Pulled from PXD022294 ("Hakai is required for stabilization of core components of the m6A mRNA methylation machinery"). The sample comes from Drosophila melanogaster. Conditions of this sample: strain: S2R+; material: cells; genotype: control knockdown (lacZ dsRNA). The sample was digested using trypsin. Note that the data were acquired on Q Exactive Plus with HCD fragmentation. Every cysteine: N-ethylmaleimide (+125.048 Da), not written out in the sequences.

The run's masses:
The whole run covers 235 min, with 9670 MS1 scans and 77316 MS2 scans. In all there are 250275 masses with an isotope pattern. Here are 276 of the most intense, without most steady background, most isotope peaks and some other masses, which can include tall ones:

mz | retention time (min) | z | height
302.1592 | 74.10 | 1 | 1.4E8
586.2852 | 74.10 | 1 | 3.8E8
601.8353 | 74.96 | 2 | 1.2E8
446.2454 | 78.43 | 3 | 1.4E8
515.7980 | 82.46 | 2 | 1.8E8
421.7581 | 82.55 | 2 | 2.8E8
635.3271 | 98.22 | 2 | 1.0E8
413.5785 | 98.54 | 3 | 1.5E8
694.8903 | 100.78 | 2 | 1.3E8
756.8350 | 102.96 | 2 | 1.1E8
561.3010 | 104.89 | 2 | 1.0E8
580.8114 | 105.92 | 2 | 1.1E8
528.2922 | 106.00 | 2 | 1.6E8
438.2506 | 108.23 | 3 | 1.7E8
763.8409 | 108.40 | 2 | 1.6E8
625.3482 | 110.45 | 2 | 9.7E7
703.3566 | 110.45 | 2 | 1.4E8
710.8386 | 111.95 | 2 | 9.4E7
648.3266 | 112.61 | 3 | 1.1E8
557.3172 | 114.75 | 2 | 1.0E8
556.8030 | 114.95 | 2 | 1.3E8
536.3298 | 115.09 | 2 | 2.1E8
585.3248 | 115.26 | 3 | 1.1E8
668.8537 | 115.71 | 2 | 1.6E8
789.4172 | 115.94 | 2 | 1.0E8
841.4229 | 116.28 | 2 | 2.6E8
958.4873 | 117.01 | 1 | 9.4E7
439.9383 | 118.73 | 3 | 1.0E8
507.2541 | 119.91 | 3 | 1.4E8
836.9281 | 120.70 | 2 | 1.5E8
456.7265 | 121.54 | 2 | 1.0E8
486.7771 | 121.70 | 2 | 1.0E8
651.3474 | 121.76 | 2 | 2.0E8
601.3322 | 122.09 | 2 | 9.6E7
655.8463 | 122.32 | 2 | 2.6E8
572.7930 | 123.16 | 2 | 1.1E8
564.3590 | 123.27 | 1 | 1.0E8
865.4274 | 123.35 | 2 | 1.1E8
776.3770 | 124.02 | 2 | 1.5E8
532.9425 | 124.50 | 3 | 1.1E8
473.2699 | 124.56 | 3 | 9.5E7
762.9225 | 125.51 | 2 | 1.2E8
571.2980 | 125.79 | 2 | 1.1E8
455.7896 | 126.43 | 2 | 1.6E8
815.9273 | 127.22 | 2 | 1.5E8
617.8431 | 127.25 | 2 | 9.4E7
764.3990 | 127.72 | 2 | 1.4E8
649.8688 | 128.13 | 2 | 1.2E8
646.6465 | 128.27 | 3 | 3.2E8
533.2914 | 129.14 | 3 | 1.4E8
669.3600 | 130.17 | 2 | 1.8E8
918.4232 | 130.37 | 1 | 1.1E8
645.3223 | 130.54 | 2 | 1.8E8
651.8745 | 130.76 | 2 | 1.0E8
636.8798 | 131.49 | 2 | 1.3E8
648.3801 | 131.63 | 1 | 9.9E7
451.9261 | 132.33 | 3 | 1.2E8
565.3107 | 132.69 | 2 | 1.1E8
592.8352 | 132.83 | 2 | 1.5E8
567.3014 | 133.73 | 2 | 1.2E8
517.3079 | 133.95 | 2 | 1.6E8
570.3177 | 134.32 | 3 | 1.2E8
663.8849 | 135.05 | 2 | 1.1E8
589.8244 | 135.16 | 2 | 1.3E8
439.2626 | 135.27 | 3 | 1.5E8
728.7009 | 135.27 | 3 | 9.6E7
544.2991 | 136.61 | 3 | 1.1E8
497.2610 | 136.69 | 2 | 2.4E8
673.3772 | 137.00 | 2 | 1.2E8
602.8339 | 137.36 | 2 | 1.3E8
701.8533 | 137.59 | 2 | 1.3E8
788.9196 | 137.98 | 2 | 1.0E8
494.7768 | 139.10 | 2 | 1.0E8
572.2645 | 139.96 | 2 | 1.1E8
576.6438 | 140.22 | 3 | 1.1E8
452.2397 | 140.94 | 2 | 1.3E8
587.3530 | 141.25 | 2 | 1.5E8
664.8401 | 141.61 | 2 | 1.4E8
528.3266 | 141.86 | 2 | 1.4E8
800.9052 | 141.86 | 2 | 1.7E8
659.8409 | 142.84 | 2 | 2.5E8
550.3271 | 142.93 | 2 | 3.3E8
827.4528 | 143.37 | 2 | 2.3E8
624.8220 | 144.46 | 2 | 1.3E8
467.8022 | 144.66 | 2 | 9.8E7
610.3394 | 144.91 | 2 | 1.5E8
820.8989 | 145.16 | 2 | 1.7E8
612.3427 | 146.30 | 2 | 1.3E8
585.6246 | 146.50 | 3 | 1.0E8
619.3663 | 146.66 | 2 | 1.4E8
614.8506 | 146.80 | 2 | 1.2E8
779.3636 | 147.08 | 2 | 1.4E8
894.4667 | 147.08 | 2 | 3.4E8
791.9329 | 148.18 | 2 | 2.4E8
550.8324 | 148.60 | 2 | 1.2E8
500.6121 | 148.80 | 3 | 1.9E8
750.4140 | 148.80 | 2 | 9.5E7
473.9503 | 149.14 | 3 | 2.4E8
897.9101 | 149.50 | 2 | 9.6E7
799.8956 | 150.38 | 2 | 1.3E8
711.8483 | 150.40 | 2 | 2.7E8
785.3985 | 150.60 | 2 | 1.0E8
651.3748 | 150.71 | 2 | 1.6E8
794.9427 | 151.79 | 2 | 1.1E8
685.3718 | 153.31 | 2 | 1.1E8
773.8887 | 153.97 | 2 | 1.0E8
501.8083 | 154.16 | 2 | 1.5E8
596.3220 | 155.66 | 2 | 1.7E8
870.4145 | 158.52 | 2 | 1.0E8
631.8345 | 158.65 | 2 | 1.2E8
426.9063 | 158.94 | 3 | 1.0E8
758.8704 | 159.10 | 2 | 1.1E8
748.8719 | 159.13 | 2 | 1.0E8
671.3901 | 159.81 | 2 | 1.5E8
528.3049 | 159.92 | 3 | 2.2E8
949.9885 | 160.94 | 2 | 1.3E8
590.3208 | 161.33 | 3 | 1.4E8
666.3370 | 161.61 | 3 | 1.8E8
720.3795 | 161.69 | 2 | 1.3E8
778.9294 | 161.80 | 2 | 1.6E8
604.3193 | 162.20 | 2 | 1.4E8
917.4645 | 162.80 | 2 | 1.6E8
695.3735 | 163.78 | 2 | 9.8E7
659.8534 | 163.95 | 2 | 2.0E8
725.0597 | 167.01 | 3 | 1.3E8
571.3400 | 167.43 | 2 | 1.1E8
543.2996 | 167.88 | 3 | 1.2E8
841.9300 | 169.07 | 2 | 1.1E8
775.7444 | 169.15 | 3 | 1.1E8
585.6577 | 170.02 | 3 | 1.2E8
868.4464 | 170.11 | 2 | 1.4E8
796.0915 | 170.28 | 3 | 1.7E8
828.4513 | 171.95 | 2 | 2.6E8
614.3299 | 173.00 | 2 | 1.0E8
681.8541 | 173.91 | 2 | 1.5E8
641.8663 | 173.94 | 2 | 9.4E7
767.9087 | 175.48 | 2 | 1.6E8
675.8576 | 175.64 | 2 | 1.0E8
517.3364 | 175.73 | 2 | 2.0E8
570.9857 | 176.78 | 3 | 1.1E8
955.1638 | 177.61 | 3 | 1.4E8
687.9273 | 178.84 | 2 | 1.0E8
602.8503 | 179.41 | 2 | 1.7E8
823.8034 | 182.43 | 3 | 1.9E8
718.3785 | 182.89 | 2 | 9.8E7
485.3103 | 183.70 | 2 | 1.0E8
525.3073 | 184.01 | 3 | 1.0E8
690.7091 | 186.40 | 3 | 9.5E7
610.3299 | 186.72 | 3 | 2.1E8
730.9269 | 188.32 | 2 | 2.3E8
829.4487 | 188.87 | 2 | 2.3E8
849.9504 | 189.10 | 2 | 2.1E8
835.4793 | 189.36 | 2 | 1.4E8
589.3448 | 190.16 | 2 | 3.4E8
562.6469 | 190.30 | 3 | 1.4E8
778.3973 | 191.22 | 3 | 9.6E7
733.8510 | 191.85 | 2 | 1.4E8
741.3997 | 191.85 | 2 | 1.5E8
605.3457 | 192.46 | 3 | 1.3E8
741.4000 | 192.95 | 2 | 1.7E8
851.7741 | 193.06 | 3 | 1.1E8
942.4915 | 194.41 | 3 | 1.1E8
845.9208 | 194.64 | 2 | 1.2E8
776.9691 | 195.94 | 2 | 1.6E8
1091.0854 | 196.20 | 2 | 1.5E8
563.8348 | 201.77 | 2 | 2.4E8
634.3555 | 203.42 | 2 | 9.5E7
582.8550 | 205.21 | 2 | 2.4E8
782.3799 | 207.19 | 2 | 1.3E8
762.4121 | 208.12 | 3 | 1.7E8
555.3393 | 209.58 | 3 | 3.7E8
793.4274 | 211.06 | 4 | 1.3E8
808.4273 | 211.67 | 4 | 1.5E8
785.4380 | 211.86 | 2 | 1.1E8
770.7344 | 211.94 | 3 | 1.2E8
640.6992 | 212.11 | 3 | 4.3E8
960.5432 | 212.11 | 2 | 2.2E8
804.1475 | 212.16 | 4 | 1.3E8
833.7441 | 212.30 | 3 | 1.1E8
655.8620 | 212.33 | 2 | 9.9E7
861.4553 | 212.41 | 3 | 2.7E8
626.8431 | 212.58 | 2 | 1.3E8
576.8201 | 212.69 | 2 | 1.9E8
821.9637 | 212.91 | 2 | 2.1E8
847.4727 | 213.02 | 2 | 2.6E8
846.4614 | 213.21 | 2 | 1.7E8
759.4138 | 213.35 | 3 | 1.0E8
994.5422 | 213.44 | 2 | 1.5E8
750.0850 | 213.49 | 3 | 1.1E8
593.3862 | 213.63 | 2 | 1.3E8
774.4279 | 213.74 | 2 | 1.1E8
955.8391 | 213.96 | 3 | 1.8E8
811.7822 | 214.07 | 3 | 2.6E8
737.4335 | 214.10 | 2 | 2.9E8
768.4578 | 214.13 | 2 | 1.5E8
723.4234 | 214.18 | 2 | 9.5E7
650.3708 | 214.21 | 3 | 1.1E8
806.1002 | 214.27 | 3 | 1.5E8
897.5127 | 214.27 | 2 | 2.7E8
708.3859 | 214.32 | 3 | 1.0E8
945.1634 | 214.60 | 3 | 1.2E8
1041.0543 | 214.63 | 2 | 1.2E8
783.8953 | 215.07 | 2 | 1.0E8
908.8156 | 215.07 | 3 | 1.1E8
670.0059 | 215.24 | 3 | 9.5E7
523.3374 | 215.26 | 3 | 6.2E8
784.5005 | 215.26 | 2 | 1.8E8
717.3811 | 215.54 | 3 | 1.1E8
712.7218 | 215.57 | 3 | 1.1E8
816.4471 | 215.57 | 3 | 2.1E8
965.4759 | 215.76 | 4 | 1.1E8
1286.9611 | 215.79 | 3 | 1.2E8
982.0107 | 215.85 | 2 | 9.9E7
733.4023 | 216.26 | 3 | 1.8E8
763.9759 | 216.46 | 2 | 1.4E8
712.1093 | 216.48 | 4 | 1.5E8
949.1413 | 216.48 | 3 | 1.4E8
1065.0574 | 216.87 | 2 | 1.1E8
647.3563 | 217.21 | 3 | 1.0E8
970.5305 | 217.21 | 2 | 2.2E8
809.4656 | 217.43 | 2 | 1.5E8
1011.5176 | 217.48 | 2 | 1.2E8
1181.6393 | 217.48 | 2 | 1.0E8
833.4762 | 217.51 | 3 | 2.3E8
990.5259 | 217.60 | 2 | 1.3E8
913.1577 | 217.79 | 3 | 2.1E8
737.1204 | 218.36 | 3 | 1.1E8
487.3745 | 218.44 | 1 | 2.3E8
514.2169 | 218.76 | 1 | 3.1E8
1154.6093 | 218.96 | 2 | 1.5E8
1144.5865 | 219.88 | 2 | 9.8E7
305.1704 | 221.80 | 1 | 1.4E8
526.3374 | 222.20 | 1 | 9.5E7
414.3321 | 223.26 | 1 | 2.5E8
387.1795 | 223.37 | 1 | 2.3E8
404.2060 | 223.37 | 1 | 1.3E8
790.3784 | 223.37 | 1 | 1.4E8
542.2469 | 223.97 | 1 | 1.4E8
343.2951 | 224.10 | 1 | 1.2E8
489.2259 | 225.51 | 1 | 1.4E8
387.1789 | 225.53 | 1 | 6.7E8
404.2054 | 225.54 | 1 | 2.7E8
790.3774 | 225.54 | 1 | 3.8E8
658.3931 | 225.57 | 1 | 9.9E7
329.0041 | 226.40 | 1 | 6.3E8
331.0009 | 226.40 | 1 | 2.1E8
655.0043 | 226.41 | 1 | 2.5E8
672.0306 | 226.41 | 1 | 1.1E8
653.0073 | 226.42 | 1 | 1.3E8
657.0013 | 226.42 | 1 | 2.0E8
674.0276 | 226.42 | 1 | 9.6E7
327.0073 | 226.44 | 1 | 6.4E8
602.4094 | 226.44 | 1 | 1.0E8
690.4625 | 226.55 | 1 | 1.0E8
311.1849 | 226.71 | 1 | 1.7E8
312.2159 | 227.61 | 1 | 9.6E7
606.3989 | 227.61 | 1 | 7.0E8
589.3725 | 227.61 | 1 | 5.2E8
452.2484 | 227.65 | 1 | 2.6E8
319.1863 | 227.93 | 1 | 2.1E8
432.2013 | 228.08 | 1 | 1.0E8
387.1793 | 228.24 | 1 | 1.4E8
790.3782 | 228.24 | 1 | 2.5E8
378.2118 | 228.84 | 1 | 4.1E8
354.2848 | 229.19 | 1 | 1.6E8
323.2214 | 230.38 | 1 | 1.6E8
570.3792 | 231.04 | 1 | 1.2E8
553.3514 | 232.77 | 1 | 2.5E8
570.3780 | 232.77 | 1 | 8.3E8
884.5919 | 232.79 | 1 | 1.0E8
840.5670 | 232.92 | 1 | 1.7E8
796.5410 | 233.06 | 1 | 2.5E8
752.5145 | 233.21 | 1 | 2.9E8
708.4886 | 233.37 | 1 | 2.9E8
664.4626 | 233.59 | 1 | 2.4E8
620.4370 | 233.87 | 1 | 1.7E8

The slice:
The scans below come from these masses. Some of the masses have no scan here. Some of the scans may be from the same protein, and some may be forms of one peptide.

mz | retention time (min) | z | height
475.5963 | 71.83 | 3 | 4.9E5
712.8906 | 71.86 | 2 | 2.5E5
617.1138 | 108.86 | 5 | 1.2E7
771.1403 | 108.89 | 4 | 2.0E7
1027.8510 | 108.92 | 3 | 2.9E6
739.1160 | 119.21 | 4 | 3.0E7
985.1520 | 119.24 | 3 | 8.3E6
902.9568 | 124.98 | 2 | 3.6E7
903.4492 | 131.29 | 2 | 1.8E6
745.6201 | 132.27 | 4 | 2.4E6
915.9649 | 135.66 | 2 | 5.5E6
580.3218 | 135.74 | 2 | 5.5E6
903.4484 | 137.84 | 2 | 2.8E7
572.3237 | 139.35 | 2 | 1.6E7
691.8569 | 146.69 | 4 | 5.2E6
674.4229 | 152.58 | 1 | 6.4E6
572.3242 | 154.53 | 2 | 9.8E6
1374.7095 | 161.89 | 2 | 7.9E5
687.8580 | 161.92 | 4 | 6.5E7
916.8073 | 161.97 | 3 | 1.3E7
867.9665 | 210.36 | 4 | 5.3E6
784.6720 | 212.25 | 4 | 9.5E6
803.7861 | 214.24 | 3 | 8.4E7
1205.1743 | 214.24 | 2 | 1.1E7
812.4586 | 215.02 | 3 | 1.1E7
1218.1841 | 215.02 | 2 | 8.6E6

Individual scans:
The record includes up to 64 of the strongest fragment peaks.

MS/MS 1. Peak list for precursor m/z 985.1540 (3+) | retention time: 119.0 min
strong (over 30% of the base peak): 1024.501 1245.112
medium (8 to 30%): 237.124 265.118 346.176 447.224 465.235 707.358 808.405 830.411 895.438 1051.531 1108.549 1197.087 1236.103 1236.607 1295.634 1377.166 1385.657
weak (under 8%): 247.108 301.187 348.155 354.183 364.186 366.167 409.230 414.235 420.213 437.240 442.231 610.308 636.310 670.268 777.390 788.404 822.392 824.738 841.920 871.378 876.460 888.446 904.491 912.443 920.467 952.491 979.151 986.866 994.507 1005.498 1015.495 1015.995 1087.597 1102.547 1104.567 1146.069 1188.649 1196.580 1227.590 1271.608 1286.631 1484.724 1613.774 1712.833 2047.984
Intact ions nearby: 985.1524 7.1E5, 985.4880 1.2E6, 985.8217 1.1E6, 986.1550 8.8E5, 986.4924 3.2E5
Proposed peptide: VTYTPTSGVPHTVEVNYGGVSTPNSPHR (0.99)
Peaks accounted for: 1245.112 -> y24^2+; 1024.501 -> y19^2+; 895.438 -> y8; 707.358 -> y6; 346.176 -> b3-18; 1108.549 -> y11; 465.235 -> b4; 265.118 -> internal TY; 1236.607 -> y24-17^2+; 808.405 -> y7; 1295.634 -> y25^2+; 1377.166 -> y26^2+; 237.124 -> internal TY-28; 1051.531 -> y10; 1197.087 -> y23^2+ isotope; 1385.657 -> y13; 447.224 -> b4-18; 1236.103 -> y24-18^2+; 1613.774 -> y15; 1484.724 -> y14; 1271.608 -> y12; 1015.995 -> y19-17^2+; 1102.547 -> y21^2+; 442.231 -> internal VEVN; 1196.580 -> y23^2+; 1146.069 -> y22^2+; 366.167 -> internal TYT; 354.183 -> y6^2+; 348.155 -> internal TYT-18; 437.240 -> a4; 2047.984 -> y19; 610.308 -> y5; 994.507 -> y9; 409.230 -> y3; 888.446 -> b9-18; 364.186 -> b3; 636.310 -> y12^2+; 1712.833 -> y16; 1015.495 -> y19-18^2+; 841.920 -> b16^2+; 247.108 -> internal TY-18; 979.151 -> parent-18^3+; 1286.631 -> y25-18^2+

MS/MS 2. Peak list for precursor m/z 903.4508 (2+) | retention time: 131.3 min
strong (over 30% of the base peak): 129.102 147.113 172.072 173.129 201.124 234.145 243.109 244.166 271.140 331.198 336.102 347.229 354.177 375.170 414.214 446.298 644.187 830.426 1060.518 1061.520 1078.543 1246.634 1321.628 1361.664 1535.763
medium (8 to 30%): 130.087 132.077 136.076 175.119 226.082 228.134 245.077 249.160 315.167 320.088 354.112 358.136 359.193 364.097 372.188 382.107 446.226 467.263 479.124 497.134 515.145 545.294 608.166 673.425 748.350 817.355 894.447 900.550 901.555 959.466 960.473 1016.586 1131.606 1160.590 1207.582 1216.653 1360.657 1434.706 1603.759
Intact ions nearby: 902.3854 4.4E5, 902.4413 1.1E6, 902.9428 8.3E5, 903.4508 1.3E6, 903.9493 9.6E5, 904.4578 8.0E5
Proposed peptide: NGVTINQ[Deamidated]PTSFTVDPSK (0.90); else NGVTIN[Deamidated]QPTSFTVDPSK (0.05)
The doubt is over which residue is modified.
Peaks accounted for (best match): 1061.520 -> y10-17; 1078.543 -> y10; 1321.628 -> y12; 271.140 -> b3; 234.145 -> y2; 1535.763 -> y14; 331.198 -> y3; 129.102 -> y1-18; 147.113 -> y1; 354.177 -> b4-18; 172.072 -> b2; 1434.706 -> y13; 545.294 -> y5; 372.188 -> b4; 894.447 -> parent-18^2+; 1207.582 -> y11; 467.263 -> b5-18; 446.226 -> y4; 130.087 -> y1-17

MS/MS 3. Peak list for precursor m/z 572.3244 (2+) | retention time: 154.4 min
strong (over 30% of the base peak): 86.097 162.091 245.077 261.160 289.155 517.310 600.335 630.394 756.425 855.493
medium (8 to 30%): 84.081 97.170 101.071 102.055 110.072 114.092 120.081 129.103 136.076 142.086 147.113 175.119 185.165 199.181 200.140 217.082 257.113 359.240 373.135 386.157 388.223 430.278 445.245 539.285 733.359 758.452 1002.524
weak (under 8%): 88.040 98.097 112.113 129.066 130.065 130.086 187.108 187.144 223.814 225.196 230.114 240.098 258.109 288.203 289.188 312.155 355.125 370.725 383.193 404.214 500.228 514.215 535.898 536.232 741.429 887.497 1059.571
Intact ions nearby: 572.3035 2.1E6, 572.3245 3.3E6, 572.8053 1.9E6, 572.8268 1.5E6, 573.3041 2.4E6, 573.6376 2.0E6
Proposed peptide: [Delta:H(2)C(2)]-VYVGVPVDAAK (0.85); else something unlisted (0.15)
Peaks accounted for: 261.160 -> a2; 289.155 -> b2; 855.493 -> y9; 600.335 -> y6; 756.425 -> y8; 129.103 -> y1-18; 445.245 -> b4; 136.076 -> imm(Y); 147.113 -> y1; 84.081 -> imm(K-17); 388.223 -> b3; 200.140 -> y2-18; 404.214 -> y4; 130.086 -> y1-17; 88.040 -> imm(D); 383.193 -> internal PVDA; 289.188 -> y3; 98.097 -> a1; 258.109 -> internal DAA; 312.155 -> internal PVD

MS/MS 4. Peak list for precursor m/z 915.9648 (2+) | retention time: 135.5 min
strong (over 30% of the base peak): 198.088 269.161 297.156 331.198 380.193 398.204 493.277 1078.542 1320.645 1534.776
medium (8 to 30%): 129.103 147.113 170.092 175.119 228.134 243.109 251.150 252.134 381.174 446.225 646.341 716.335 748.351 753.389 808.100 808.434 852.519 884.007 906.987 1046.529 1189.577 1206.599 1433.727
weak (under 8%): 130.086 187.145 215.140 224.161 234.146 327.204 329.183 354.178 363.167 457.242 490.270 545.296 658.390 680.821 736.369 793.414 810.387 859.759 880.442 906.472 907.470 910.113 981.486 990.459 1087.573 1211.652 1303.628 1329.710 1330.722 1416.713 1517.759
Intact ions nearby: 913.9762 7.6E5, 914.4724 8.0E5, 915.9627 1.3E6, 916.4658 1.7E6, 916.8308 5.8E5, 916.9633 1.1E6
Against scan 2, this peptide measures about 25.03 Da heavier. Shared peaks include scan 2's y1, y2, y3, y4, y5 and y10.
Proposed peptide: [Delta:H(2)C(2)]-NGVTINQPTSFTVDPSK (0.90)
Peaks accounted for: 1078.542 -> y10; 269.161 -> a3; 380.193 -> b4-18; 1320.645 -> y12; 198.088 -> b2; 297.156 -> b3; 1534.776 -> y14; 398.204 -> b4; 331.198 -> y3; 493.277 -> b5-18; 446.225 -> y4; 753.389 -> b7; 1433.727 -> y13; 646.341 -> y6; 228.134 -> internal IN; 243.109 -> internal NQ; 1189.577 -> y11-17; 1206.599 -> y11; 129.103 -> y1-18; 147.113 -> y1; 170.092 -> a2; 381.174 -> b4-17; 880.442 -> y8; 187.145 -> internal TI-28; 130.086 -> y1-17; 457.242 -> internal TINQ; 1303.628 -> y12-17; 1517.759 -> y14-17; 215.140 -> internal TI; 329.183 -> internal TIN; 234.146 -> y2; 981.486 -> y9; 793.414 -> y7; 545.296 -> y5; 736.369 -> b7-17; 1416.713 -> y13-17

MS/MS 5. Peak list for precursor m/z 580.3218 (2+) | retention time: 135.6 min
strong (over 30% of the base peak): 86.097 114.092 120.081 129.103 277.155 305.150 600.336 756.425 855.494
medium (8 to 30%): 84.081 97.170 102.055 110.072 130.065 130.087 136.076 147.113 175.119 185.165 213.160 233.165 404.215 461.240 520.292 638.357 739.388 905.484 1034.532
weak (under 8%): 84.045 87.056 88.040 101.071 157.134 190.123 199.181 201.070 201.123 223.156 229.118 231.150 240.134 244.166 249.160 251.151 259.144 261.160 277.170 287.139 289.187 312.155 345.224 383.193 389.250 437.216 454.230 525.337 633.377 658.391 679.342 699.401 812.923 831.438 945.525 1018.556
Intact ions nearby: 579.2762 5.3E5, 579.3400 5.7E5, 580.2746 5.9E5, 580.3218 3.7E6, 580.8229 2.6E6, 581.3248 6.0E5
Relative to scan 3, this peptide measures about 15.99 Da heavier. Recurring here: scan 3's y1, y3, y6 and y9. Moved by the same mass: scan 3's b2 to 305.150, b3 to 404.215, b4 to 461.240.
Proposed peptide: [Acetyl]-VYVGVPVDAAK (0.85); else something unlisted (0.15)
Peaks accounted for: 277.155 -> a2; 305.150 -> b2; 756.425 -> b7; 600.336 -> y6; 855.494 -> y9; 114.092 -> a1; 129.103 -> y1-18; 136.076 -> imm(Y); 84.081 -> imm(K-17); 404.215 -> b3; 461.240 -> b4; 147.113 -> y1; 130.087 -> y1-17; 312.155 -> internal PVD; 287.139 -> b2-18; 289.187 -> y3; 383.193 -> internal PVDA; 1018.556 -> y10; 454.230 -> internal PVDAA; 201.123 -> y2-17; 88.040 -> imm(D); 699.401 -> y7

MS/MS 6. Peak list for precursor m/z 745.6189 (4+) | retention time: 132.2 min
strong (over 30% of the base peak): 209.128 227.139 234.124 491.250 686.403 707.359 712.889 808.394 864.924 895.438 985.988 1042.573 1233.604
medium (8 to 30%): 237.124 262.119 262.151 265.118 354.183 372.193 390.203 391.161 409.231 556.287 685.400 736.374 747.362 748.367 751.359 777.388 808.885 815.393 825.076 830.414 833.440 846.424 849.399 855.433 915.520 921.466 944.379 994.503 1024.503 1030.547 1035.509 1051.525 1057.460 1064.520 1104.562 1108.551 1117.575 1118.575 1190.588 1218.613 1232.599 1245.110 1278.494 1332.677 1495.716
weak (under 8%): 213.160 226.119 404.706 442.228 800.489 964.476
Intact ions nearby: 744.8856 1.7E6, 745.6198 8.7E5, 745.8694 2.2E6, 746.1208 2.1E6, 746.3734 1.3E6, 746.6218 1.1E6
Proposed peptide: [Delta:H(2)C(2)]-VTYTPTSGVPHTVEVNYGGVSTPNSPHR (0.40); else something unlisted (0.60)
Peaks accounted for: 707.359 -> y6; 895.438 -> y8; 227.139 -> b2; 491.250 -> b4; 1233.604 -> b24-18^2+; 209.128 -> b2-18; 1108.551 -> y11; 354.183 -> y6^2+; 372.193 -> b3-18; 1024.503 -> y19^2+; 1051.525 -> y10; 390.203 -> b3; 748.367 -> b14^2+; 265.118 -> internal TY; 830.414 -> y24^3+; 409.231 -> y3; 994.503 -> y9; 237.124 -> internal TY-28; 846.424 -> b16-17^2+; 1245.110 -> y24^2+; 815.393 -> b8-18; 442.228 -> internal VEVN; 404.706 -> y7^2+

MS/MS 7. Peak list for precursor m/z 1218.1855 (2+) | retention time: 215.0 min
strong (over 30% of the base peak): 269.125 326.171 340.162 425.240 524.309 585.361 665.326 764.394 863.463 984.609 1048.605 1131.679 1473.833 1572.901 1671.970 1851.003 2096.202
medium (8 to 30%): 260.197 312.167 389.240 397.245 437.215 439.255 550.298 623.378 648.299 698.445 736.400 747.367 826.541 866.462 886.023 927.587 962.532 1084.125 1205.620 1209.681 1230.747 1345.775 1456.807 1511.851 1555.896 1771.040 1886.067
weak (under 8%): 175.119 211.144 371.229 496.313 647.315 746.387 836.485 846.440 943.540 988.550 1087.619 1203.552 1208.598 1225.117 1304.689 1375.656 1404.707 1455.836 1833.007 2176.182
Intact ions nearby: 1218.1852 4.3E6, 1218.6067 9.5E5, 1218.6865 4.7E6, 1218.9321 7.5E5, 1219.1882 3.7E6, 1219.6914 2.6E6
Proposed peptide: [Delta:H(2)C(2)]-AGNAPLDVVVQDVFGTKLPVELK (0.35); else something unlisted (0.65)
Peaks accounted for: 585.361 -> y5; 340.162 -> b4; 269.125 -> b3; 665.326 -> b7; 764.394 -> b8; 1572.901 -> y14; 1048.605 -> y19^2+; 1671.970 -> y15; 425.240 -> internal PLDV; 863.463 -> b9; 326.171 -> internal PLD; 1473.833 -> y13; 524.309 -> internal PLDVV; 2096.202 -> y19; 984.609 -> y9; 1851.003 -> b18; 1131.679 -> y10; 698.445 -> y6; 1345.775 -> y12; 312.167 -> a4; 1230.747 -> y11; 260.197 -> y2; 437.215 -> b5; 1771.040 -> y16; 962.532 -> b10; 1456.807 -> y13-17; 1886.067 -> y17; 623.378 -> internal PLDVVV; 389.240 -> y3; 826.541 -> y7; 550.298 -> b6; 439.255 -> internal LPVE; 886.023 -> y16^2+; 1084.125 -> y20^2+; 736.400 -> a8; 927.587 -> y8; 648.299 -> b7-17; 747.367 -> b8-17; 1205.620 -> b12; 371.229 -> y3-18; 647.315 -> b7-18; 846.440 -> b9-17; 2176.182 -> b21; 746.387 -> b8-18; 943.540 -> y17^2+; 211.144 -> internal PL; 1304.689 -> b13; 1833.007 -> b18-18; 836.485 -> y15^2+

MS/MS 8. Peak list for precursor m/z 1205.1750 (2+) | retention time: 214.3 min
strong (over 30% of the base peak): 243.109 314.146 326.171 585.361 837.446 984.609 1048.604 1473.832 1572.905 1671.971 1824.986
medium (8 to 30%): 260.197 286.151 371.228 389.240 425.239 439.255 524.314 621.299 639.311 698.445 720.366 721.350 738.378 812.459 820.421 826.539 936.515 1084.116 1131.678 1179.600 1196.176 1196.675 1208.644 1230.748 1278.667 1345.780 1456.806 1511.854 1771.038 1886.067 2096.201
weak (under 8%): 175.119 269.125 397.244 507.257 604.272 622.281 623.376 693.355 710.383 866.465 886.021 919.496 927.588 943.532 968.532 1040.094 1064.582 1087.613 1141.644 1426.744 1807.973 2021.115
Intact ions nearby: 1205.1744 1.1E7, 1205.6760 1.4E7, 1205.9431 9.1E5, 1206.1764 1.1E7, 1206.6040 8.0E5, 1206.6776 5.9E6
Proposed peptide: AGNAPLDVVVQDVFGTKLPVELK (0.99)
Peaks accounted for: 585.361 -> y5; 1572.905 -> y14; 1048.604 -> y19^2+; 1671.971 -> y15; 1473.832 -> y13; 984.609 -> y9; 326.171 -> internal PLD; 837.446 -> b9; 314.146 -> b4; 1824.986 -> b18; 243.109 -> b3; 1131.678 -> y10; 738.378 -> b8; 698.445 -> y6; 1345.780 -> y12; 1230.748 -> y11; 721.350 -> b8-17; 2096.201 -> y19; 639.311 -> b7; 820.421 -> b9-17; 1771.038 -> y16; 1196.675 -> parent-18^2+ isotope; 425.239 -> internal PLDV; 286.151 -> a4; 936.515 -> b10; 389.240 -> y3; 1456.806 -> y13-17; 1886.067 -> y17; 826.539 -> y7; 260.197 -> y2; 1196.176 -> parent-18^2+; 1179.600 -> b12; 1084.116 -> y20^2+; 720.366 -> b8-18; 439.255 -> internal LPVE; 1278.667 -> b13; 621.299 -> b7-18; 371.228 -> y3-18; 919.496 -> b10-17; 507.257 -> b6-17; 623.376 -> internal PLDVVV; 927.588 -> y8; 622.281 -> b7-17; 710.383 -> a8; 1807.973 -> b18-17; 1064.582 -> b11; 886.021 -> y16^2+; 943.532 -> y17^2+; 2021.115 -> b20; 1040.094 -> y19-17^2+

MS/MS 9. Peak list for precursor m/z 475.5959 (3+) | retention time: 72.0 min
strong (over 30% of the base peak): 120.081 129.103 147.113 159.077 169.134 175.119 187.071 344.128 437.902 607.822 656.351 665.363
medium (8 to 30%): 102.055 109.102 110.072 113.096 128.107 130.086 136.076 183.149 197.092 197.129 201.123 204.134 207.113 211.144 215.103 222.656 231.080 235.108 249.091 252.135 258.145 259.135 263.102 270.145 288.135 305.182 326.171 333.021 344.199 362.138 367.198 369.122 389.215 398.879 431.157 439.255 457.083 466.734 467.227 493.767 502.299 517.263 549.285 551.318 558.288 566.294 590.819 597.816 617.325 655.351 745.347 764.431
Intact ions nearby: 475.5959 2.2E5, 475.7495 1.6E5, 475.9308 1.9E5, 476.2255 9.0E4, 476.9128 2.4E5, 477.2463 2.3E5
Proposed peptide: LPVELKNNPDGTK (0.99)
Peaks accounted for: 437.902 -> y12^3+; 129.103 -> y1-18; 656.351 -> y12^2+; 147.113 -> y1; 607.822 -> y11^2+; 549.285 -> y10-18^2+; 558.288 -> y10^2+; 493.767 -> y9^2+; 183.149 -> a2; 305.182 -> y3; 130.086 -> y1-17; 517.263 -> y5; 102.055 -> imm(E); 745.347 -> y7; 259.135 -> y5^2+; 211.144 -> b2; 326.171 -> internal PVE; 439.255 -> b4

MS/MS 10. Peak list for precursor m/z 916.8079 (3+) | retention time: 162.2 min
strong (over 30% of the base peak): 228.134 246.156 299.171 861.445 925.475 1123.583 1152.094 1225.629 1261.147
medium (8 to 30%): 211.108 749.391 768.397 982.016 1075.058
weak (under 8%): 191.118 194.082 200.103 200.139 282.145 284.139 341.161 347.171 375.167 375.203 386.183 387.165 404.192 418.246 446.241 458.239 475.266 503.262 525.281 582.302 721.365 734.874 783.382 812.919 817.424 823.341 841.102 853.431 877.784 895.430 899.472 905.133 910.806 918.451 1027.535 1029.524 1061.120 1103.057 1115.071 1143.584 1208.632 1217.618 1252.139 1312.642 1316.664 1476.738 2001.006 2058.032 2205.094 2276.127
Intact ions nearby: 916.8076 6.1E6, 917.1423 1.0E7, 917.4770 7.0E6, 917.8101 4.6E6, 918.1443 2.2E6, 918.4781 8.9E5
Proposed peptide: VQAFGPWLQPGVRPNAATHFNVDAR (0.99)
Peaks accounted for: 1152.094 -> y21^2+; 861.445 -> y16^2+; 1123.583 -> y20^2+; 1261.147 -> y23^2+; 228.134 -> b2; 1225.629 -> y22^2+; 246.156 -> y2; 299.171 -> b3; 925.475 -> y17^2+; 982.016 -> y18^2+; 211.108 -> b2-17; 1075.058 -> y19^2+; 734.874 -> y13^2+; 418.246 -> a4; 1143.584 -> y21-17^2+; 1252.139 -> b23^2+; 503.262 -> b5; 817.424 -> y22^3+; 841.102 -> y23^3+; 899.472 -> b8; 200.103 -> internal QA; 1316.664 -> y24-17^2+; 446.241 -> b4; 812.919 -> y15^2+; 282.145 -> b3-17; 475.266 -> a5; 284.139 -> internal PW; 1027.535 -> b9; 1312.642 -> y12; 347.171 -> internal QAF; 1115.071 -> y20-17^2+; 582.302 -> b6-18; 341.161 -> internal GPW; 525.281 -> internal PWLQ; 404.192 -> internal QAFG; 910.806 -> parent-18^3+; 200.139 -> a2; 386.183 -> internal THF; 721.365 -> y6

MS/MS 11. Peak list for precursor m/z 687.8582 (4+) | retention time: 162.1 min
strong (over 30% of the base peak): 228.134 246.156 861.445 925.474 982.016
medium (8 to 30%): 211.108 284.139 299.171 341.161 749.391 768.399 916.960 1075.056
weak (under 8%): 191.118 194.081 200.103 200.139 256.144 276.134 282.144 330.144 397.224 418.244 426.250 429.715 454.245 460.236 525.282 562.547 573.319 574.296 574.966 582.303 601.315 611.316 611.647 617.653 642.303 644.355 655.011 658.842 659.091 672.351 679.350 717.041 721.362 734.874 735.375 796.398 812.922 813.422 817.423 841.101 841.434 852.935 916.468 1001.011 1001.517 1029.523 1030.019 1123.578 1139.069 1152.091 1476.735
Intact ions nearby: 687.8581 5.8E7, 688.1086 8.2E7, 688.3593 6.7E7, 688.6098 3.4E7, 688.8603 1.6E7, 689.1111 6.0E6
Same neutral mass as scan 10, in a different charge state and at about the same time. Shared peaks include scan 10's y16^2+, y17^2+, y18^2+, y19^2+, y20^2+, y21^2+, y22^3+ and y23^3+.
Proposed peptide: VQAFGPWLQPGVRPNAATHFNVDAR (0.99)
Peaks accounted for: 861.445 -> y16^2+; 228.134 -> b2; 925.474 -> y17^2+; 246.156 -> y2; 982.016 -> y18^2+; 299.171 -> b3; 749.391 -> y20^3+; 211.108 -> b2-17; 768.399 -> y21^3+; 341.161 -> internal GPW; 916.960 -> y17-17^2+; 1075.056 -> y19^2+; 284.139 -> internal PW; 256.144 -> internal PW-28; 1152.091 -> y21^2+; 721.362 -> y6; 454.245 -> internal GPWL; 841.434 -> y23^3+ isotope; 916.468 -> y17-18^2+; 582.303 -> b6-18; 817.423 -> y22^3+; 397.224 -> internal PWL; 1123.578 -> y20^2+; 525.282 -> internal PWLQ; 852.935 -> y16-17^2+; 574.296 -> y5; 813.422 -> y15^2+ isotope; 429.715 -> y7^2+; 841.101 -> y23^3+; 735.375 -> y13^2+ isotope; 812.922 -> y15^2+; 200.139 -> a2; 655.011 -> y18^3+; 282.144 -> b3-17; 276.134 -> internal AFG; 734.874 -> y13^2+; 717.041 -> y19^3+; 200.103 -> internal QA

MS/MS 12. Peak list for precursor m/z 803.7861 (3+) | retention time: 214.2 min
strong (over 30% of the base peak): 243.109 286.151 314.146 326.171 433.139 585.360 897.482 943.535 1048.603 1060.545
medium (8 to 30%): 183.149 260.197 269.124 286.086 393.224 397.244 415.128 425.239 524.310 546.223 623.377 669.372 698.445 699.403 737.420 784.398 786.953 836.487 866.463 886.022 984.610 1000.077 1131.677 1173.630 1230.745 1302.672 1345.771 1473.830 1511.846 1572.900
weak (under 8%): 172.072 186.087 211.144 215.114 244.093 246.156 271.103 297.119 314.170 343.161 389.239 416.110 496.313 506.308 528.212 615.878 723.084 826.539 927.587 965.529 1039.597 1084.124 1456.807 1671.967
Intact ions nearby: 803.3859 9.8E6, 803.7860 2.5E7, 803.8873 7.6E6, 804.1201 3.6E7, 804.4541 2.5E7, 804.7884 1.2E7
The same neutral mass as scan 8, at another charge and at about the same time. Shared peaks include scan 8's y12, y13, y14, y15, y16^2+, y17^2+, y19^2+ and y20^2+.
Proposed peptide: AGNAPLDVVVQDVFGTKLPVELK (0.99)
Peaks accounted for: 1048.603 -> y19^2+; 243.109 -> b3; 314.146 -> b4; 286.151 -> a4; 585.360 -> y5; 943.535 -> y17^2+; 326.171 -> internal PLD; 836.487 -> y15^2+; 425.239 -> internal PLDV; 524.310 -> internal PLDVV; 1131.677 -> y10; 786.953 -> y14^2+; 1572.900 -> y14; 984.610 -> y9; 886.022 -> y16^2+; 1000.077 -> y18^2+; 260.197 -> y2; 1345.771 -> y12; 1473.830 -> y13; 183.149 -> internal PL-28; 698.445 -> y6; 623.377 -> internal PLDVVV; 1230.745 -> y11; 737.420 -> y13^2+; 1671.967 -> y15; 211.144 -> internal PL; 297.119 -> b4-17; 1084.124 -> y20^2+; 172.072 -> internal GN; 826.539 -> y7; 1456.807 -> y13-17; 723.084 -> y20^3+; 215.114 -> a3; 389.239 -> y3; 186.087 -> internal NA; 343.161 -> internal VQD; 314.170 -> internal DVV; 927.587 -> y8; 1039.597 -> y19-18^2+; 244.093 -> internal QD; 615.878 -> y11^2+

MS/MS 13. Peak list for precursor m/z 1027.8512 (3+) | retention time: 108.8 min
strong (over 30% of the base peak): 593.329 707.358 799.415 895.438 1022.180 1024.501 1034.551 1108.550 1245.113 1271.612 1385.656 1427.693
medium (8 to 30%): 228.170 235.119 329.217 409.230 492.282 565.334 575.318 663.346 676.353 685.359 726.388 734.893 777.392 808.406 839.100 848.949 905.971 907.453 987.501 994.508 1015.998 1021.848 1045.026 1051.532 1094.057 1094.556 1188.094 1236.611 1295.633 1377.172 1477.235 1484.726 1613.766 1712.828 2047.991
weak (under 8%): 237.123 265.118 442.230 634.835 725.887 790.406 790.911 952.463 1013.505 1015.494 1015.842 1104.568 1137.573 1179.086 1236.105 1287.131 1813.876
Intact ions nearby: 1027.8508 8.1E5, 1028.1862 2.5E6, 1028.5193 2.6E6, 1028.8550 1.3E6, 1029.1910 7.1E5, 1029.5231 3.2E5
Relative to scan 1, the neutral mass is about 128.09 Da heavier. The peaks in common include that scan's y14, y15, y16, y19, y19^2+, y24^2+, y25^2+ and y26^2+. Shifted by that mass, divided by the ion's charge: scan 1's b3 to 492.282 (b4 here), b4 to 593.329 (b5 here), b16^2+ to 905.971 (b17^2+ here).
Proposed peptide: KVTYTPTSGVPHTVEVNYGGVSTPNSPHR (0.99)
Peaks accounted for: 1245.113 -> y24^2+; 1022.180 -> parent-17^3+; 1024.501 -> y19^2+; 895.438 -> y8; 1108.550 -> y11; 1385.656 -> y13; 1034.551 -> b10; 707.358 -> y6; 1271.612 -> y12; 799.415 -> b15^2+; 1427.693 -> y27^2+; 593.329 -> b5; 1295.633 -> y25^2+; 1021.848 -> parent-18^3+; 1094.556 -> b21^2+ isotope; 1613.766 -> y15; 848.949 -> b16^2+; 905.971 -> b17^2+; 1484.726 -> y14; 575.318 -> b5-18; 1051.532 -> y10; 987.501 -> b18^2+; 1236.611 -> y24-18^2+ isotope; 1094.057 -> b21^2+; 409.230 -> y3; 685.359 -> b13^2+; 1377.172 -> y26^2+; 1015.998 -> y19-18^2+ isotope; 2047.991 -> y19; 994.508 -> y9; 808.406 -> y7; 492.282 -> b4; 663.346 -> internal PHTVEV; 734.893 -> b14^2+; 329.217 -> b3; 1712.828 -> y16; 235.119 -> internal PH; 1477.235 -> y28^2+; 907.453 -> y17^2+; 565.334 -> a5; 726.388 -> b14-18^2+ isotope; 676.353 -> b13-18^2+; 228.170 -> b2; 1188.094 -> b23^2+; 725.887 -> b14-18^2+; 634.835 -> b12^2+; 1137.573 -> b22^2+; 237.123 -> internal TY-28; 1236.105 -> y24-18^2+; 1813.876 -> y17; 1015.494 -> y19-18^2+; 442.230 -> internal VEVN; 1179.086 -> b23-18^2+; 265.118 -> internal TY; 1287.131 -> y25-17^2+

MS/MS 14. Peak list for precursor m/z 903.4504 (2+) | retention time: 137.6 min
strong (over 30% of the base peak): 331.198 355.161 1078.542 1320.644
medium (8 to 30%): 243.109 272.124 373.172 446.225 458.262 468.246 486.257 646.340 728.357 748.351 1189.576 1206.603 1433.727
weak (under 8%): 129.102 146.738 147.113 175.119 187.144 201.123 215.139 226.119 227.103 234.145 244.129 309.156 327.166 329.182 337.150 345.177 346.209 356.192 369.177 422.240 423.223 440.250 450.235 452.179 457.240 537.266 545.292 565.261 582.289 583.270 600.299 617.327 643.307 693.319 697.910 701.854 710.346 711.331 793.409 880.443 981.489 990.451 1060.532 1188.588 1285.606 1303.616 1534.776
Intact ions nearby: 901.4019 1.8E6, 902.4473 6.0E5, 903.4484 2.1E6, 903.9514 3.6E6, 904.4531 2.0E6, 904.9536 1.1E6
The same precursor as scan 2, but 6 min later. A modification may sit on another residue here, which would move the fragments between the two sites. Recurring here: that scan's y1, y2, y3, y4, y5 and y10.
Proposed peptide: N[Deamidated]GVTINQPTSFTVDPSK (0.98)
Peaks accounted for: 1078.542 -> y10; 1320.644 -> y12; 331.198 -> y3; 355.161 -> b4-18; 468.246 -> b5-18; 373.172 -> b4; 446.225 -> y4; 1189.576 -> y11-17; 1206.603 -> y11; 728.357 -> b7; 486.257 -> b5; 1433.727 -> y13; 646.340 -> y6; 243.109 -> internal NQ; 458.262 -> a5; 272.124 -> b3; 711.331 -> b7-17; 187.144 -> internal TI-28; 215.139 -> internal TI; 880.443 -> y8; 244.129 -> a3; 793.409 -> y7; 1303.616 -> y12-17; 1534.776 -> y14; 329.182 -> internal TIN; 327.166 -> internal QPT; 600.299 -> b6; 345.177 -> a4; 1060.532 -> y10-18; 582.289 -> b6-18; 583.270 -> b6-17; 457.240 -> internal TINQ; 129.102 -> y1-18; 545.292 -> y5; 710.346 -> b7-18; 234.145 -> y2; 147.113 -> y1; 1188.588 -> y11-18; 201.123 -> internal VT; 356.192 -> internal INQ; 981.489 -> y9; 309.156 -> internal QPT-18; 226.119 -> internal QP

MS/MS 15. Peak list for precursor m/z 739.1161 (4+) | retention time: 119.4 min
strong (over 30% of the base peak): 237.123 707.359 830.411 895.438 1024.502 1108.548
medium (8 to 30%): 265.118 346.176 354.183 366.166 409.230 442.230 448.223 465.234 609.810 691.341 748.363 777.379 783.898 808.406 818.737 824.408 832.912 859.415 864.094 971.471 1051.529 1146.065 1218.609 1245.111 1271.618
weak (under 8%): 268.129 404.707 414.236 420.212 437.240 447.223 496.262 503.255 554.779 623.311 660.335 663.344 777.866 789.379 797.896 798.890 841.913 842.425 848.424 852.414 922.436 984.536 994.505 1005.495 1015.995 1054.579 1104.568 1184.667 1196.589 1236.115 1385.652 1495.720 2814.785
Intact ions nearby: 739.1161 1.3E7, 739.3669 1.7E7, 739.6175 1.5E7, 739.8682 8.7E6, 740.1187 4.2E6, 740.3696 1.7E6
Same neutral mass as scan 1, at another charge and at about the same time. Recurring here: scan 1's y10, y11, y12, y13, y19^2+, y22^2+, y23^2+ and y24^2+.
Proposed peptide: VTYTPTSGVPHTVEVNYGGVSTPNSPHR (0.99)
Peaks accounted for: 707.359 -> y6; 895.438 -> y8; 237.123 -> internal TY-28; 1108.548 -> y11; 830.411 -> y24^3+; 1024.502 -> y19^2+; 354.183 -> y6^2+; 265.118 -> internal TY; 346.176 -> b3-18; 808.406 -> y7; 1051.529 -> y10; 465.234 -> b4; 1245.111 -> y24^2+; 442.230 -> internal VEVN; 971.471 -> b19-18^2+; 1146.065 -> y22^2+; 832.912 -> b16-18^2+; 409.230 -> y3; 1271.618 -> y12; 864.094 -> y25^3+; 366.166 -> internal TYT; 448.223 -> y8^2+; 496.262 -> y4; 447.223 -> b4-18; 1196.589 -> y23^2+; 554.779 -> y11^2+; 994.505 -> y9; 789.379 -> b8-18; 437.240 -> a4; 1385.652 -> y13; 1015.995 -> y19-17^2+; 663.344 -> internal PHTVEV; 404.707 -> y7^2+; 1236.115 -> y24-18^2+

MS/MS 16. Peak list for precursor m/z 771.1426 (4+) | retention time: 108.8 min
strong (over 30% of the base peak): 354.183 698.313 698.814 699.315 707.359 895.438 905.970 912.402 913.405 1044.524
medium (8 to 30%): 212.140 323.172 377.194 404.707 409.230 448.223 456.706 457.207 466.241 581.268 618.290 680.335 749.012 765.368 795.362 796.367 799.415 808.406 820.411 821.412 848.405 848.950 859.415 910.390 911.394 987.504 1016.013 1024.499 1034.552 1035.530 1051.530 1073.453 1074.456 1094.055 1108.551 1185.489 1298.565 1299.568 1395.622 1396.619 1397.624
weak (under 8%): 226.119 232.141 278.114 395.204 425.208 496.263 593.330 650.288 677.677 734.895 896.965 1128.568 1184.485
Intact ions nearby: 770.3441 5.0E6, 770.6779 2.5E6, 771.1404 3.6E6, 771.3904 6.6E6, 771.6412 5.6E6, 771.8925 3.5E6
Same neutral mass as scan 13, at another charge and at about the same time. The peaks in common include that scan's b21^2+, y3, y6, y7, y8, y10, y11 and y19^2+.
Proposed peptide: KVTYTPTSGVPHTVEVNYGGVSTPNSPHR (0.99)
Peaks accounted for: 707.359 -> y6; 895.438 -> y8; 1044.524 -> b20^2+; 905.970 -> b17^2+; 354.183 -> y6^2+; 808.406 -> y7; 1108.551 -> y11; 848.950 -> b16^2+; 799.415 -> b15^2+; 1034.552 -> b10; 987.504 -> b18^2+; 848.405 -> y16-17^2+; 1051.530 -> y10; 1094.055 -> b21^2+; 404.707 -> y7^2+; 448.223 -> y8^2+; 409.230 -> y3; 1016.013 -> b19^2+; 1024.499 -> y19^2+; 496.263 -> y4; 593.330 -> b5; 1128.568 -> b22-18^2+; 677.677 -> b19^3+; 896.965 -> b17-18^2+; 278.114 -> internal NY; 734.895 -> b14^2+
Apparently also in the isolation window: YGRPQYM[Oxidation]PPQYDDVDAYGR [z=3] - 232.141 -> y2; 377.194 -> b3; 395.204 -> y3; 466.241 -> y4; 581.268 -> y5; 680.335 -> y6; 765.368 -> b6; 795.362 -> y7; 910.390 -> y8; 912.402 -> b7; 1073.453 -> y9; 1298.565 -> y11; 1395.622 -> y12; 1397.624 -> b11

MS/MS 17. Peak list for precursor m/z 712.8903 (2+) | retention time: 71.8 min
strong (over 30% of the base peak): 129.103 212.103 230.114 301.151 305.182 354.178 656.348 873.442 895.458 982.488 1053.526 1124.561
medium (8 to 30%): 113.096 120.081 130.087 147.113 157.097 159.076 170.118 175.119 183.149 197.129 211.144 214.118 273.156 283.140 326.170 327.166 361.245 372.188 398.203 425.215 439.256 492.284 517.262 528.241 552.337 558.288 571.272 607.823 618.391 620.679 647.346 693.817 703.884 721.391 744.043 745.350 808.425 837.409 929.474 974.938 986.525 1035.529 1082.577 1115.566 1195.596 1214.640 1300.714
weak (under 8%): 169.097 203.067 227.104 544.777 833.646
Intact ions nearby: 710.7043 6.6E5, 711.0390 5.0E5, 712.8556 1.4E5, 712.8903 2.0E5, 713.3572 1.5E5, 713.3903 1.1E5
Same neutral mass as scan 9, at another charge and at about the same time. The peaks in common include that scan's b4, y1, y3, y5, y7, y10^2+, y11^2+ and y12^2+.
Proposed peptide: LPVELKNNPDGTK (0.99)
Peaks accounted for: 656.348 -> y12^2+; 129.103 -> y1-18; 873.442 -> y8; 305.182 -> y3; 986.525 -> y9; 703.884 -> parent-18^2+; 147.113 -> y1; 211.144 -> b2; 1115.566 -> y10; 183.149 -> a2; 607.823 -> y11^2+; 745.350 -> y7; 439.256 -> b4; 326.170 -> internal PVE; 558.288 -> y10^2+; 1214.640 -> y11; 517.262 -> y5; 552.337 -> b5; 647.346 -> y12-18^2+; 130.087 -> y1-17
Apparently also in the isolation window: ASAAAASSSSAAMTLK [z=2] - 159.076 -> b2; 230.114 -> b3; 301.151 -> b4; 361.245 -> y3; 372.188 -> b5; 492.284 -> y4; 721.391 -> y7; 808.425 -> y8; 895.458 -> y9; 982.488 -> y10; 1053.526 -> y11; 1124.561 -> y12; 1195.596 -> y13

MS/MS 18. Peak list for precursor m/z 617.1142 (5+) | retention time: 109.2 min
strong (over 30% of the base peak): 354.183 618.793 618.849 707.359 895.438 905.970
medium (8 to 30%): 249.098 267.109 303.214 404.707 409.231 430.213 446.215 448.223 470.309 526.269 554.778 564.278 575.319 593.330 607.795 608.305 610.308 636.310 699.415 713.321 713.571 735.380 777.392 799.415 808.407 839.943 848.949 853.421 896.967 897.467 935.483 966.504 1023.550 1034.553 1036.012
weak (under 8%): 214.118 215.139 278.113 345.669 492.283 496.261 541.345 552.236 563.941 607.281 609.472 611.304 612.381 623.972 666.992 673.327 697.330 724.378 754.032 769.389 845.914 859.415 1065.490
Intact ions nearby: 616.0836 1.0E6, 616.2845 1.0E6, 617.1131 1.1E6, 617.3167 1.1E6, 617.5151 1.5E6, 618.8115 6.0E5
Same neutral mass as scan 13, in a different charge state and at about the same time. Shared peaks include scan 13's b10, b15^2+, b16^2+, b17^2+, y3, y6, y7 and y8.
Proposed peptide: KVTYTPTSGVPHTVEVNYGGVSTPNSPHR (0.99)
Peaks accounted for: 707.359 -> y6; 354.183 -> y6^2+; 895.438 -> y8; 905.970 -> b17^2+; 799.415 -> b15^2+; 593.330 -> b5; 554.778 -> y11^2+; 897.467 -> b17-18^2+ isotope; 808.407 -> y7; 848.949 -> b16^2+; 409.231 -> y3; 896.967 -> b17-18^2+; 610.308 -> y5; 636.310 -> y12^2+; 404.707 -> y7^2+; 564.278 -> internal PHTVE; 575.319 -> b5-18; 839.943 -> b16-18^2+; 448.223 -> y8^2+; 526.269 -> y10^2+; 935.483 -> b9; 1036.012 -> b20-17^2+; 1034.553 -> b10; 492.283 -> b4; 345.669 -> y6-17^2+; 496.261 -> y4; 278.113 -> internal NY; 214.118 -> internal VN

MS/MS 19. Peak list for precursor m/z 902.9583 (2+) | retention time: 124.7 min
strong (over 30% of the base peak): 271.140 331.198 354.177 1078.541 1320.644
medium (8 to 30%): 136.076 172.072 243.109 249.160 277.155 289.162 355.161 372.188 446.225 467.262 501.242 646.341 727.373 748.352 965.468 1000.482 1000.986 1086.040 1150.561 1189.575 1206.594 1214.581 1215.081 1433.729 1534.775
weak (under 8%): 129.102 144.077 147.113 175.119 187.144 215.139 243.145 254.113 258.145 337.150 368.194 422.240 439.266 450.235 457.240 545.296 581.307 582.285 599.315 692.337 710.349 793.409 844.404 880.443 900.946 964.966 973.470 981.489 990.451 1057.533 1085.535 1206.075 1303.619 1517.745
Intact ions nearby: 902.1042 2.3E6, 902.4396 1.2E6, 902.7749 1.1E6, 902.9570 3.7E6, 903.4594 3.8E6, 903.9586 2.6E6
Against scan 14, this peptide measures about 0.98 Da lighter. Shared peaks include that scan's y7, y8, y9, y10, y11, y12, y13 and y14. Moved by the same mass: that scan's b3 to 271.140, b4 to 372.188, b6 to 599.315, b7 to 727.373.
Proposed peptide: NGVTINQPTSFTVDPSK (0.99)
Peaks accounted for: 1078.541 -> y10; 1320.644 -> y12; 271.140 -> b3; 331.198 -> y3; 354.177 -> b4-18; 1534.775 -> y14; 172.072 -> b2; 372.188 -> b4; 446.225 -> y4; 1433.729 -> y13; 467.262 -> b5-18; 1206.594 -> y11; 1189.575 -> y11-17; 646.341 -> y6; 243.109 -> internal NQ; 355.161 -> b4-17; 727.373 -> b7; 710.349 -> b7-17; 187.144 -> internal TI-28; 880.443 -> y8; 793.409 -> y7; 243.145 -> a3; 215.139 -> internal TI; 254.113 -> b3-17; 457.240 -> internal TINQ; 981.489 -> y9; 144.077 -> a2; 599.315 -> b6; 1303.619 -> y12-17; 1517.745 -> y14-17; 147.113 -> y1; 545.296 -> y5; 582.285 -> b6-17; 581.307 -> b6-18; 258.145 -> internal GVT; 129.102 -> y1-18

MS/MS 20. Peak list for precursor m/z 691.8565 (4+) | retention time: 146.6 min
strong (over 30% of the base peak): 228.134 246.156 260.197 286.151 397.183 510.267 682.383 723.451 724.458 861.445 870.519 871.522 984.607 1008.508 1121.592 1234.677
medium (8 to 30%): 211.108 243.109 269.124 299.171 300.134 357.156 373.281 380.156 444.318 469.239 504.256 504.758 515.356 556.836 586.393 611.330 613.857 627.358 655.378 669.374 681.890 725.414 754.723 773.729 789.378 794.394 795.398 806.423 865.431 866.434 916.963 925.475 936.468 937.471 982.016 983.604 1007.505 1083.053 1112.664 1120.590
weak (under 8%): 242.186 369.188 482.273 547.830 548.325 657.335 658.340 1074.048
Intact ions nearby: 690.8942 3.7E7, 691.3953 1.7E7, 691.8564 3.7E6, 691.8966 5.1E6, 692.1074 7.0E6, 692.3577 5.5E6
Proposed peptide: VQAFGPW[Oxidation]LQPGVRPNAATHFNVDAR (0.40); else something unlisted (0.60)
Peaks accounted for: 861.445 -> y16^2+; 228.134 -> b2; 246.156 -> y2; 982.016 -> y18^2+; 925.475 -> y17^2+; 299.171 -> b3; 754.723 -> y20^3+; 916.963 -> y17-17^2+; 211.108 -> b2-17; 773.729 -> y21^3+; 1083.053 -> y19^2+; 1074.048 -> y19-18^2+

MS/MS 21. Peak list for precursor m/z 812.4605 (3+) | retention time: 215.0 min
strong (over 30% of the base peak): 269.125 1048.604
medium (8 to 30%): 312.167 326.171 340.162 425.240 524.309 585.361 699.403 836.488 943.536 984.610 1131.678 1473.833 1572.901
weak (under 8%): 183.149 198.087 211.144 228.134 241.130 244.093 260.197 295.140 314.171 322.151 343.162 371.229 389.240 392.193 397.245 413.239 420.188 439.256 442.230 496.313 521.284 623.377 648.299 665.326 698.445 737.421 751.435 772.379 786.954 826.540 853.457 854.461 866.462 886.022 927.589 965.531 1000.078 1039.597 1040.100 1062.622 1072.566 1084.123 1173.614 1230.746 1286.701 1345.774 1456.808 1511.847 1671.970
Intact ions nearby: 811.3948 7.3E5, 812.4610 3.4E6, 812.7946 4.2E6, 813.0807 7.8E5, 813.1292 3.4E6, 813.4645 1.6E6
Against scan 12, this peptide measures about 26.02 Da heavier. The peaks in common include that scan's y14^2+, y15, y15^2+, y16^2+, y17^2+, y18^2+, y19^2+ and y20^2+. Shifted by that mass: scan 12's b3 to 269.125, b4 to 340.162.
Proposed peptide: [Delta:H(2)C(2)]-AGNAPLDVVVQDVFGTKLPVELK (0.75); else something unlisted (0.25)
Peaks accounted for: 269.125 -> b3; 1048.604 -> y19^2+; 340.162 -> b4; 585.361 -> y5; 326.171 -> internal PLD; 312.167 -> a4; 425.240 -> internal PLDV; 524.309 -> internal PLDVV; 943.536 -> y17^2+; 836.488 -> y15^2+; 1131.678 -> y10; 1572.901 -> y14; 984.610 -> y9; 1473.833 -> y13; 260.197 -> y2; 1345.774 -> y12; 786.954 -> y14^2+; 1000.078 -> y18^2+; 886.022 -> y16^2+; 623.377 -> internal PLDVVV; 183.149 -> internal PL-28; 1230.746 -> y11; 698.445 -> y6; 1671.970 -> y15; 211.144 -> internal PL; 648.299 -> b7-17; 737.421 -> y13^2+; 1084.123 -> y20^2+; 1040.100 -> y19-17^2+; 314.171 -> internal DVV; 965.531 -> b19-18^2+; 241.130 -> a3; 826.540 -> y7; 1456.808 -> y13-17; 343.162 -> internal VQD; 389.240 -> y3; 1039.597 -> y19-18^2+; 927.589 -> y8; 322.151 -> b4-18; 665.326 -> b7; 244.093 -> internal QD; 413.239 -> internal DVVV; 228.134 -> internal VQ; 439.256 -> internal LPVE; 442.230 -> internal VVQD; 420.188 -> b5-17; 371.229 -> y3-18

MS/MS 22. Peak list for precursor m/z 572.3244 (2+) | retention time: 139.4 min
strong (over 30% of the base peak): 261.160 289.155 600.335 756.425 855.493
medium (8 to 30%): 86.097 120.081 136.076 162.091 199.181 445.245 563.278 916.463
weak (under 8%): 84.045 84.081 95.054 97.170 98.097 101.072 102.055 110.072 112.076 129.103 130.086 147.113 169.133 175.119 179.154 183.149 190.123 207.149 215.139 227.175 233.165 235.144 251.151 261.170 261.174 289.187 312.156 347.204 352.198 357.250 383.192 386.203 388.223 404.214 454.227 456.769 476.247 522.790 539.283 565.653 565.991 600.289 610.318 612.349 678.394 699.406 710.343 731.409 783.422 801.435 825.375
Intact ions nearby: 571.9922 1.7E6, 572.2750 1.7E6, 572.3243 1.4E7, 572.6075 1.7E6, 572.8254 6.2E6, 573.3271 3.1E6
The same precursor as scan 3, but 15 min earlier. Shared peaks include that scan's b3, b4, y1, y3, y4, y6, y8 and y9.
Proposed peptide: [Delta:H(2)C(2)]-VYVGVPVDAAK (0.75); else something unlisted (0.25)
Peaks accounted for: 261.160 -> a2; 289.155 -> b2; 855.493 -> y9; 600.335 -> y6; 756.425 -> y8; 445.245 -> b4; 136.076 -> imm(Y); 312.156 -> internal PVD; 388.223 -> b3; 98.097 -> a1; 289.187 -> y3; 129.103 -> y1-18; 147.113 -> y1; 84.081 -> imm(K-17); 383.192 -> internal PVDA; 404.214 -> y4; 699.406 -> y7; 130.086 -> y1-17; 454.227 -> internal PVDAA; 386.203 -> y4-18

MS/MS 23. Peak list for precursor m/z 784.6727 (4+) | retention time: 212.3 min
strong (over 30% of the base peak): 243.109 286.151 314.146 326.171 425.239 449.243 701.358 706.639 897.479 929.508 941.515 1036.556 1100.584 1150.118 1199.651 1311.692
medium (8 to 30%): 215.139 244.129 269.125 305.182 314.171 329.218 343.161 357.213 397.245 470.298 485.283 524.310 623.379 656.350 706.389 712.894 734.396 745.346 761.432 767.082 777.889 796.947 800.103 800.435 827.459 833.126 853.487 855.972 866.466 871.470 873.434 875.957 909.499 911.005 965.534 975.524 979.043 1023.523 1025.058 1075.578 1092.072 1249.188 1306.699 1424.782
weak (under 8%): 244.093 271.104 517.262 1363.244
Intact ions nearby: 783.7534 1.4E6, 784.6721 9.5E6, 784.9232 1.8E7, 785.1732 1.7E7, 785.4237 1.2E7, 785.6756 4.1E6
Compared with scan 12, the neutral mass is about 726.33 Da heavier. The peaks in common include scan 12's b3 and b4. Shifted by that mass, divided by the ion's charge: scan 12's y5 to 1311.692 (y12 here), y6 to 1424.782 (y13 here), y11^2+ to 979.043 (y18^2+ here), y13^2+ to 1100.584 (y20^2+ here), y14^2+ to 1150.118 (y21^2+ here).
Proposed peptide: AGNAPLDVVVQDVFGTKLPVELKNNPDGTK (0.99)
Peaks accounted for: 243.109 -> b3; 941.515 -> y26^3+; 1150.118 -> y21^2+; 314.146 -> b4; 1311.692 -> y12; 326.171 -> internal PLD; 286.151 -> a4; 929.508 -> y17^2+; 1100.584 -> y20^2+; 1199.651 -> y22^2+; 425.239 -> internal PLDV; 1036.556 -> y19^2+; 1306.699 -> y24^2+; 524.310 -> internal PLDVV; 871.470 -> y24^3+; 656.350 -> y12^2+; 855.972 -> y16^2+; 979.043 -> y18^2+; 305.182 -> y3; 745.346 -> y7; 1092.072 -> y20-17^2+; 623.379 -> internal PLDVVV; 833.126 -> y23^3+; 1249.188 -> y23^2+; 1424.782 -> y13; 343.161 -> internal VQD; 767.082 -> y21^3+; 800.103 -> y22^3+; 1075.578 -> b21^2+; 712.894 -> y13^2+; 314.171 -> internal DVV; 827.459 -> y15^2+; 470.298 -> internal VELK; 1363.244 -> y25^2+; 517.262 -> y5; 244.093 -> internal QD

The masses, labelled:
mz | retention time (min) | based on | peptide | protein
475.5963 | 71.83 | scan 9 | LPVELKNNPDGTK | cher
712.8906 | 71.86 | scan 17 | LPVELKNNPDGTK | cher
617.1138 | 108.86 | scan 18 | KVTYTPTSGVPHTVEVNYGGVSTPNSPHR | cher
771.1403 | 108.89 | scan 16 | KVTYTPTSGVPHTVEVNYGGVSTPNSPHR | cher
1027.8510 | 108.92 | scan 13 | KVTYTPTSGVPHTVEVNYGGVSTPNSPHR | cher
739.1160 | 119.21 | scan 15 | VTYTPTSGVPHTVEVNYGGVSTPNSPHR | cher
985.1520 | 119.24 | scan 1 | VTYTPTSGVPHTVEVNYGGVSTPNSPHR | cher
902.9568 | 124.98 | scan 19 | NGVTINQPTSFTVDPSK | cher
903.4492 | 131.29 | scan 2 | NGVTINQ[Deamidated]PTSFTVDPSK (site uncertain) | cher
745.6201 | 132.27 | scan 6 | [Delta:H(2)C(2)]-VTYTPTSGVPHTVEVNYGGVSTPNSPHR (only a guess) | cher, if the peptide is right
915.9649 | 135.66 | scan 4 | [Delta:H(2)C(2)]-NGVTINQPTSFTVDPSK | cher
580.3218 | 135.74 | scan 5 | [Acetyl]-VYVGVPVDAAK | cher
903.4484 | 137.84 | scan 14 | N[Deamidated]GVTINQPTSFTVDPSK | cher
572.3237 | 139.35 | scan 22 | [Delta:H(2)C(2)]-VYVGVPVDAAK (uncertain) | cher, if the peptide is right
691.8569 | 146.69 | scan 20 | VQAFGPW[Oxidation]LQPGVRPNAATHFNVDAR (only a guess) | cher, if the peptide is right
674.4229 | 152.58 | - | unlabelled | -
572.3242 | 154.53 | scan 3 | [Delta:H(2)C(2)]-VYVGVPVDAAK | cher
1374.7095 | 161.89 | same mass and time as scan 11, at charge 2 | VQAFGPWLQPGVRPNAATHFNVDAR | cher
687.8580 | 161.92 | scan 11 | VQAFGPWLQPGVRPNAATHFNVDAR | cher
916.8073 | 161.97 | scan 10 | VQAFGPWLQPGVRPNAATHFNVDAR | cher
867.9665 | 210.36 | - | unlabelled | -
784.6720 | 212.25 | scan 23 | AGNAPLDVVVQDVFGTKLPVELKNNPDGTK | cher
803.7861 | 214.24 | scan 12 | AGNAPLDVVVQDVFGTKLPVELK | cher
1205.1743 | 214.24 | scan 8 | AGNAPLDVVVQDVFGTKLPVELK | cher
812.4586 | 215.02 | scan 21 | [Delta:H(2)C(2)]-AGNAPLDVVVQDVFGTKLPVELK (uncertain) | cher, if the peptide is right
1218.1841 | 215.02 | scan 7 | [Delta:H(2)C(2)]-AGNAPLDVVVQDVFGTKLPVELK (only a guess) | cher, if the peptide is right

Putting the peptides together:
- Scans 1, 2, 3, 4, 5, 8, 9, 10, 11, 12, 13, 14, 15, 16, 17, 18, 19 and 23: 8 peptides of Filamin-A (cher, Q9VEN1). These scans cover residues 656-767 of its 2210 residues. Scans 6, 7, 20, 21 and 22 may belong here too.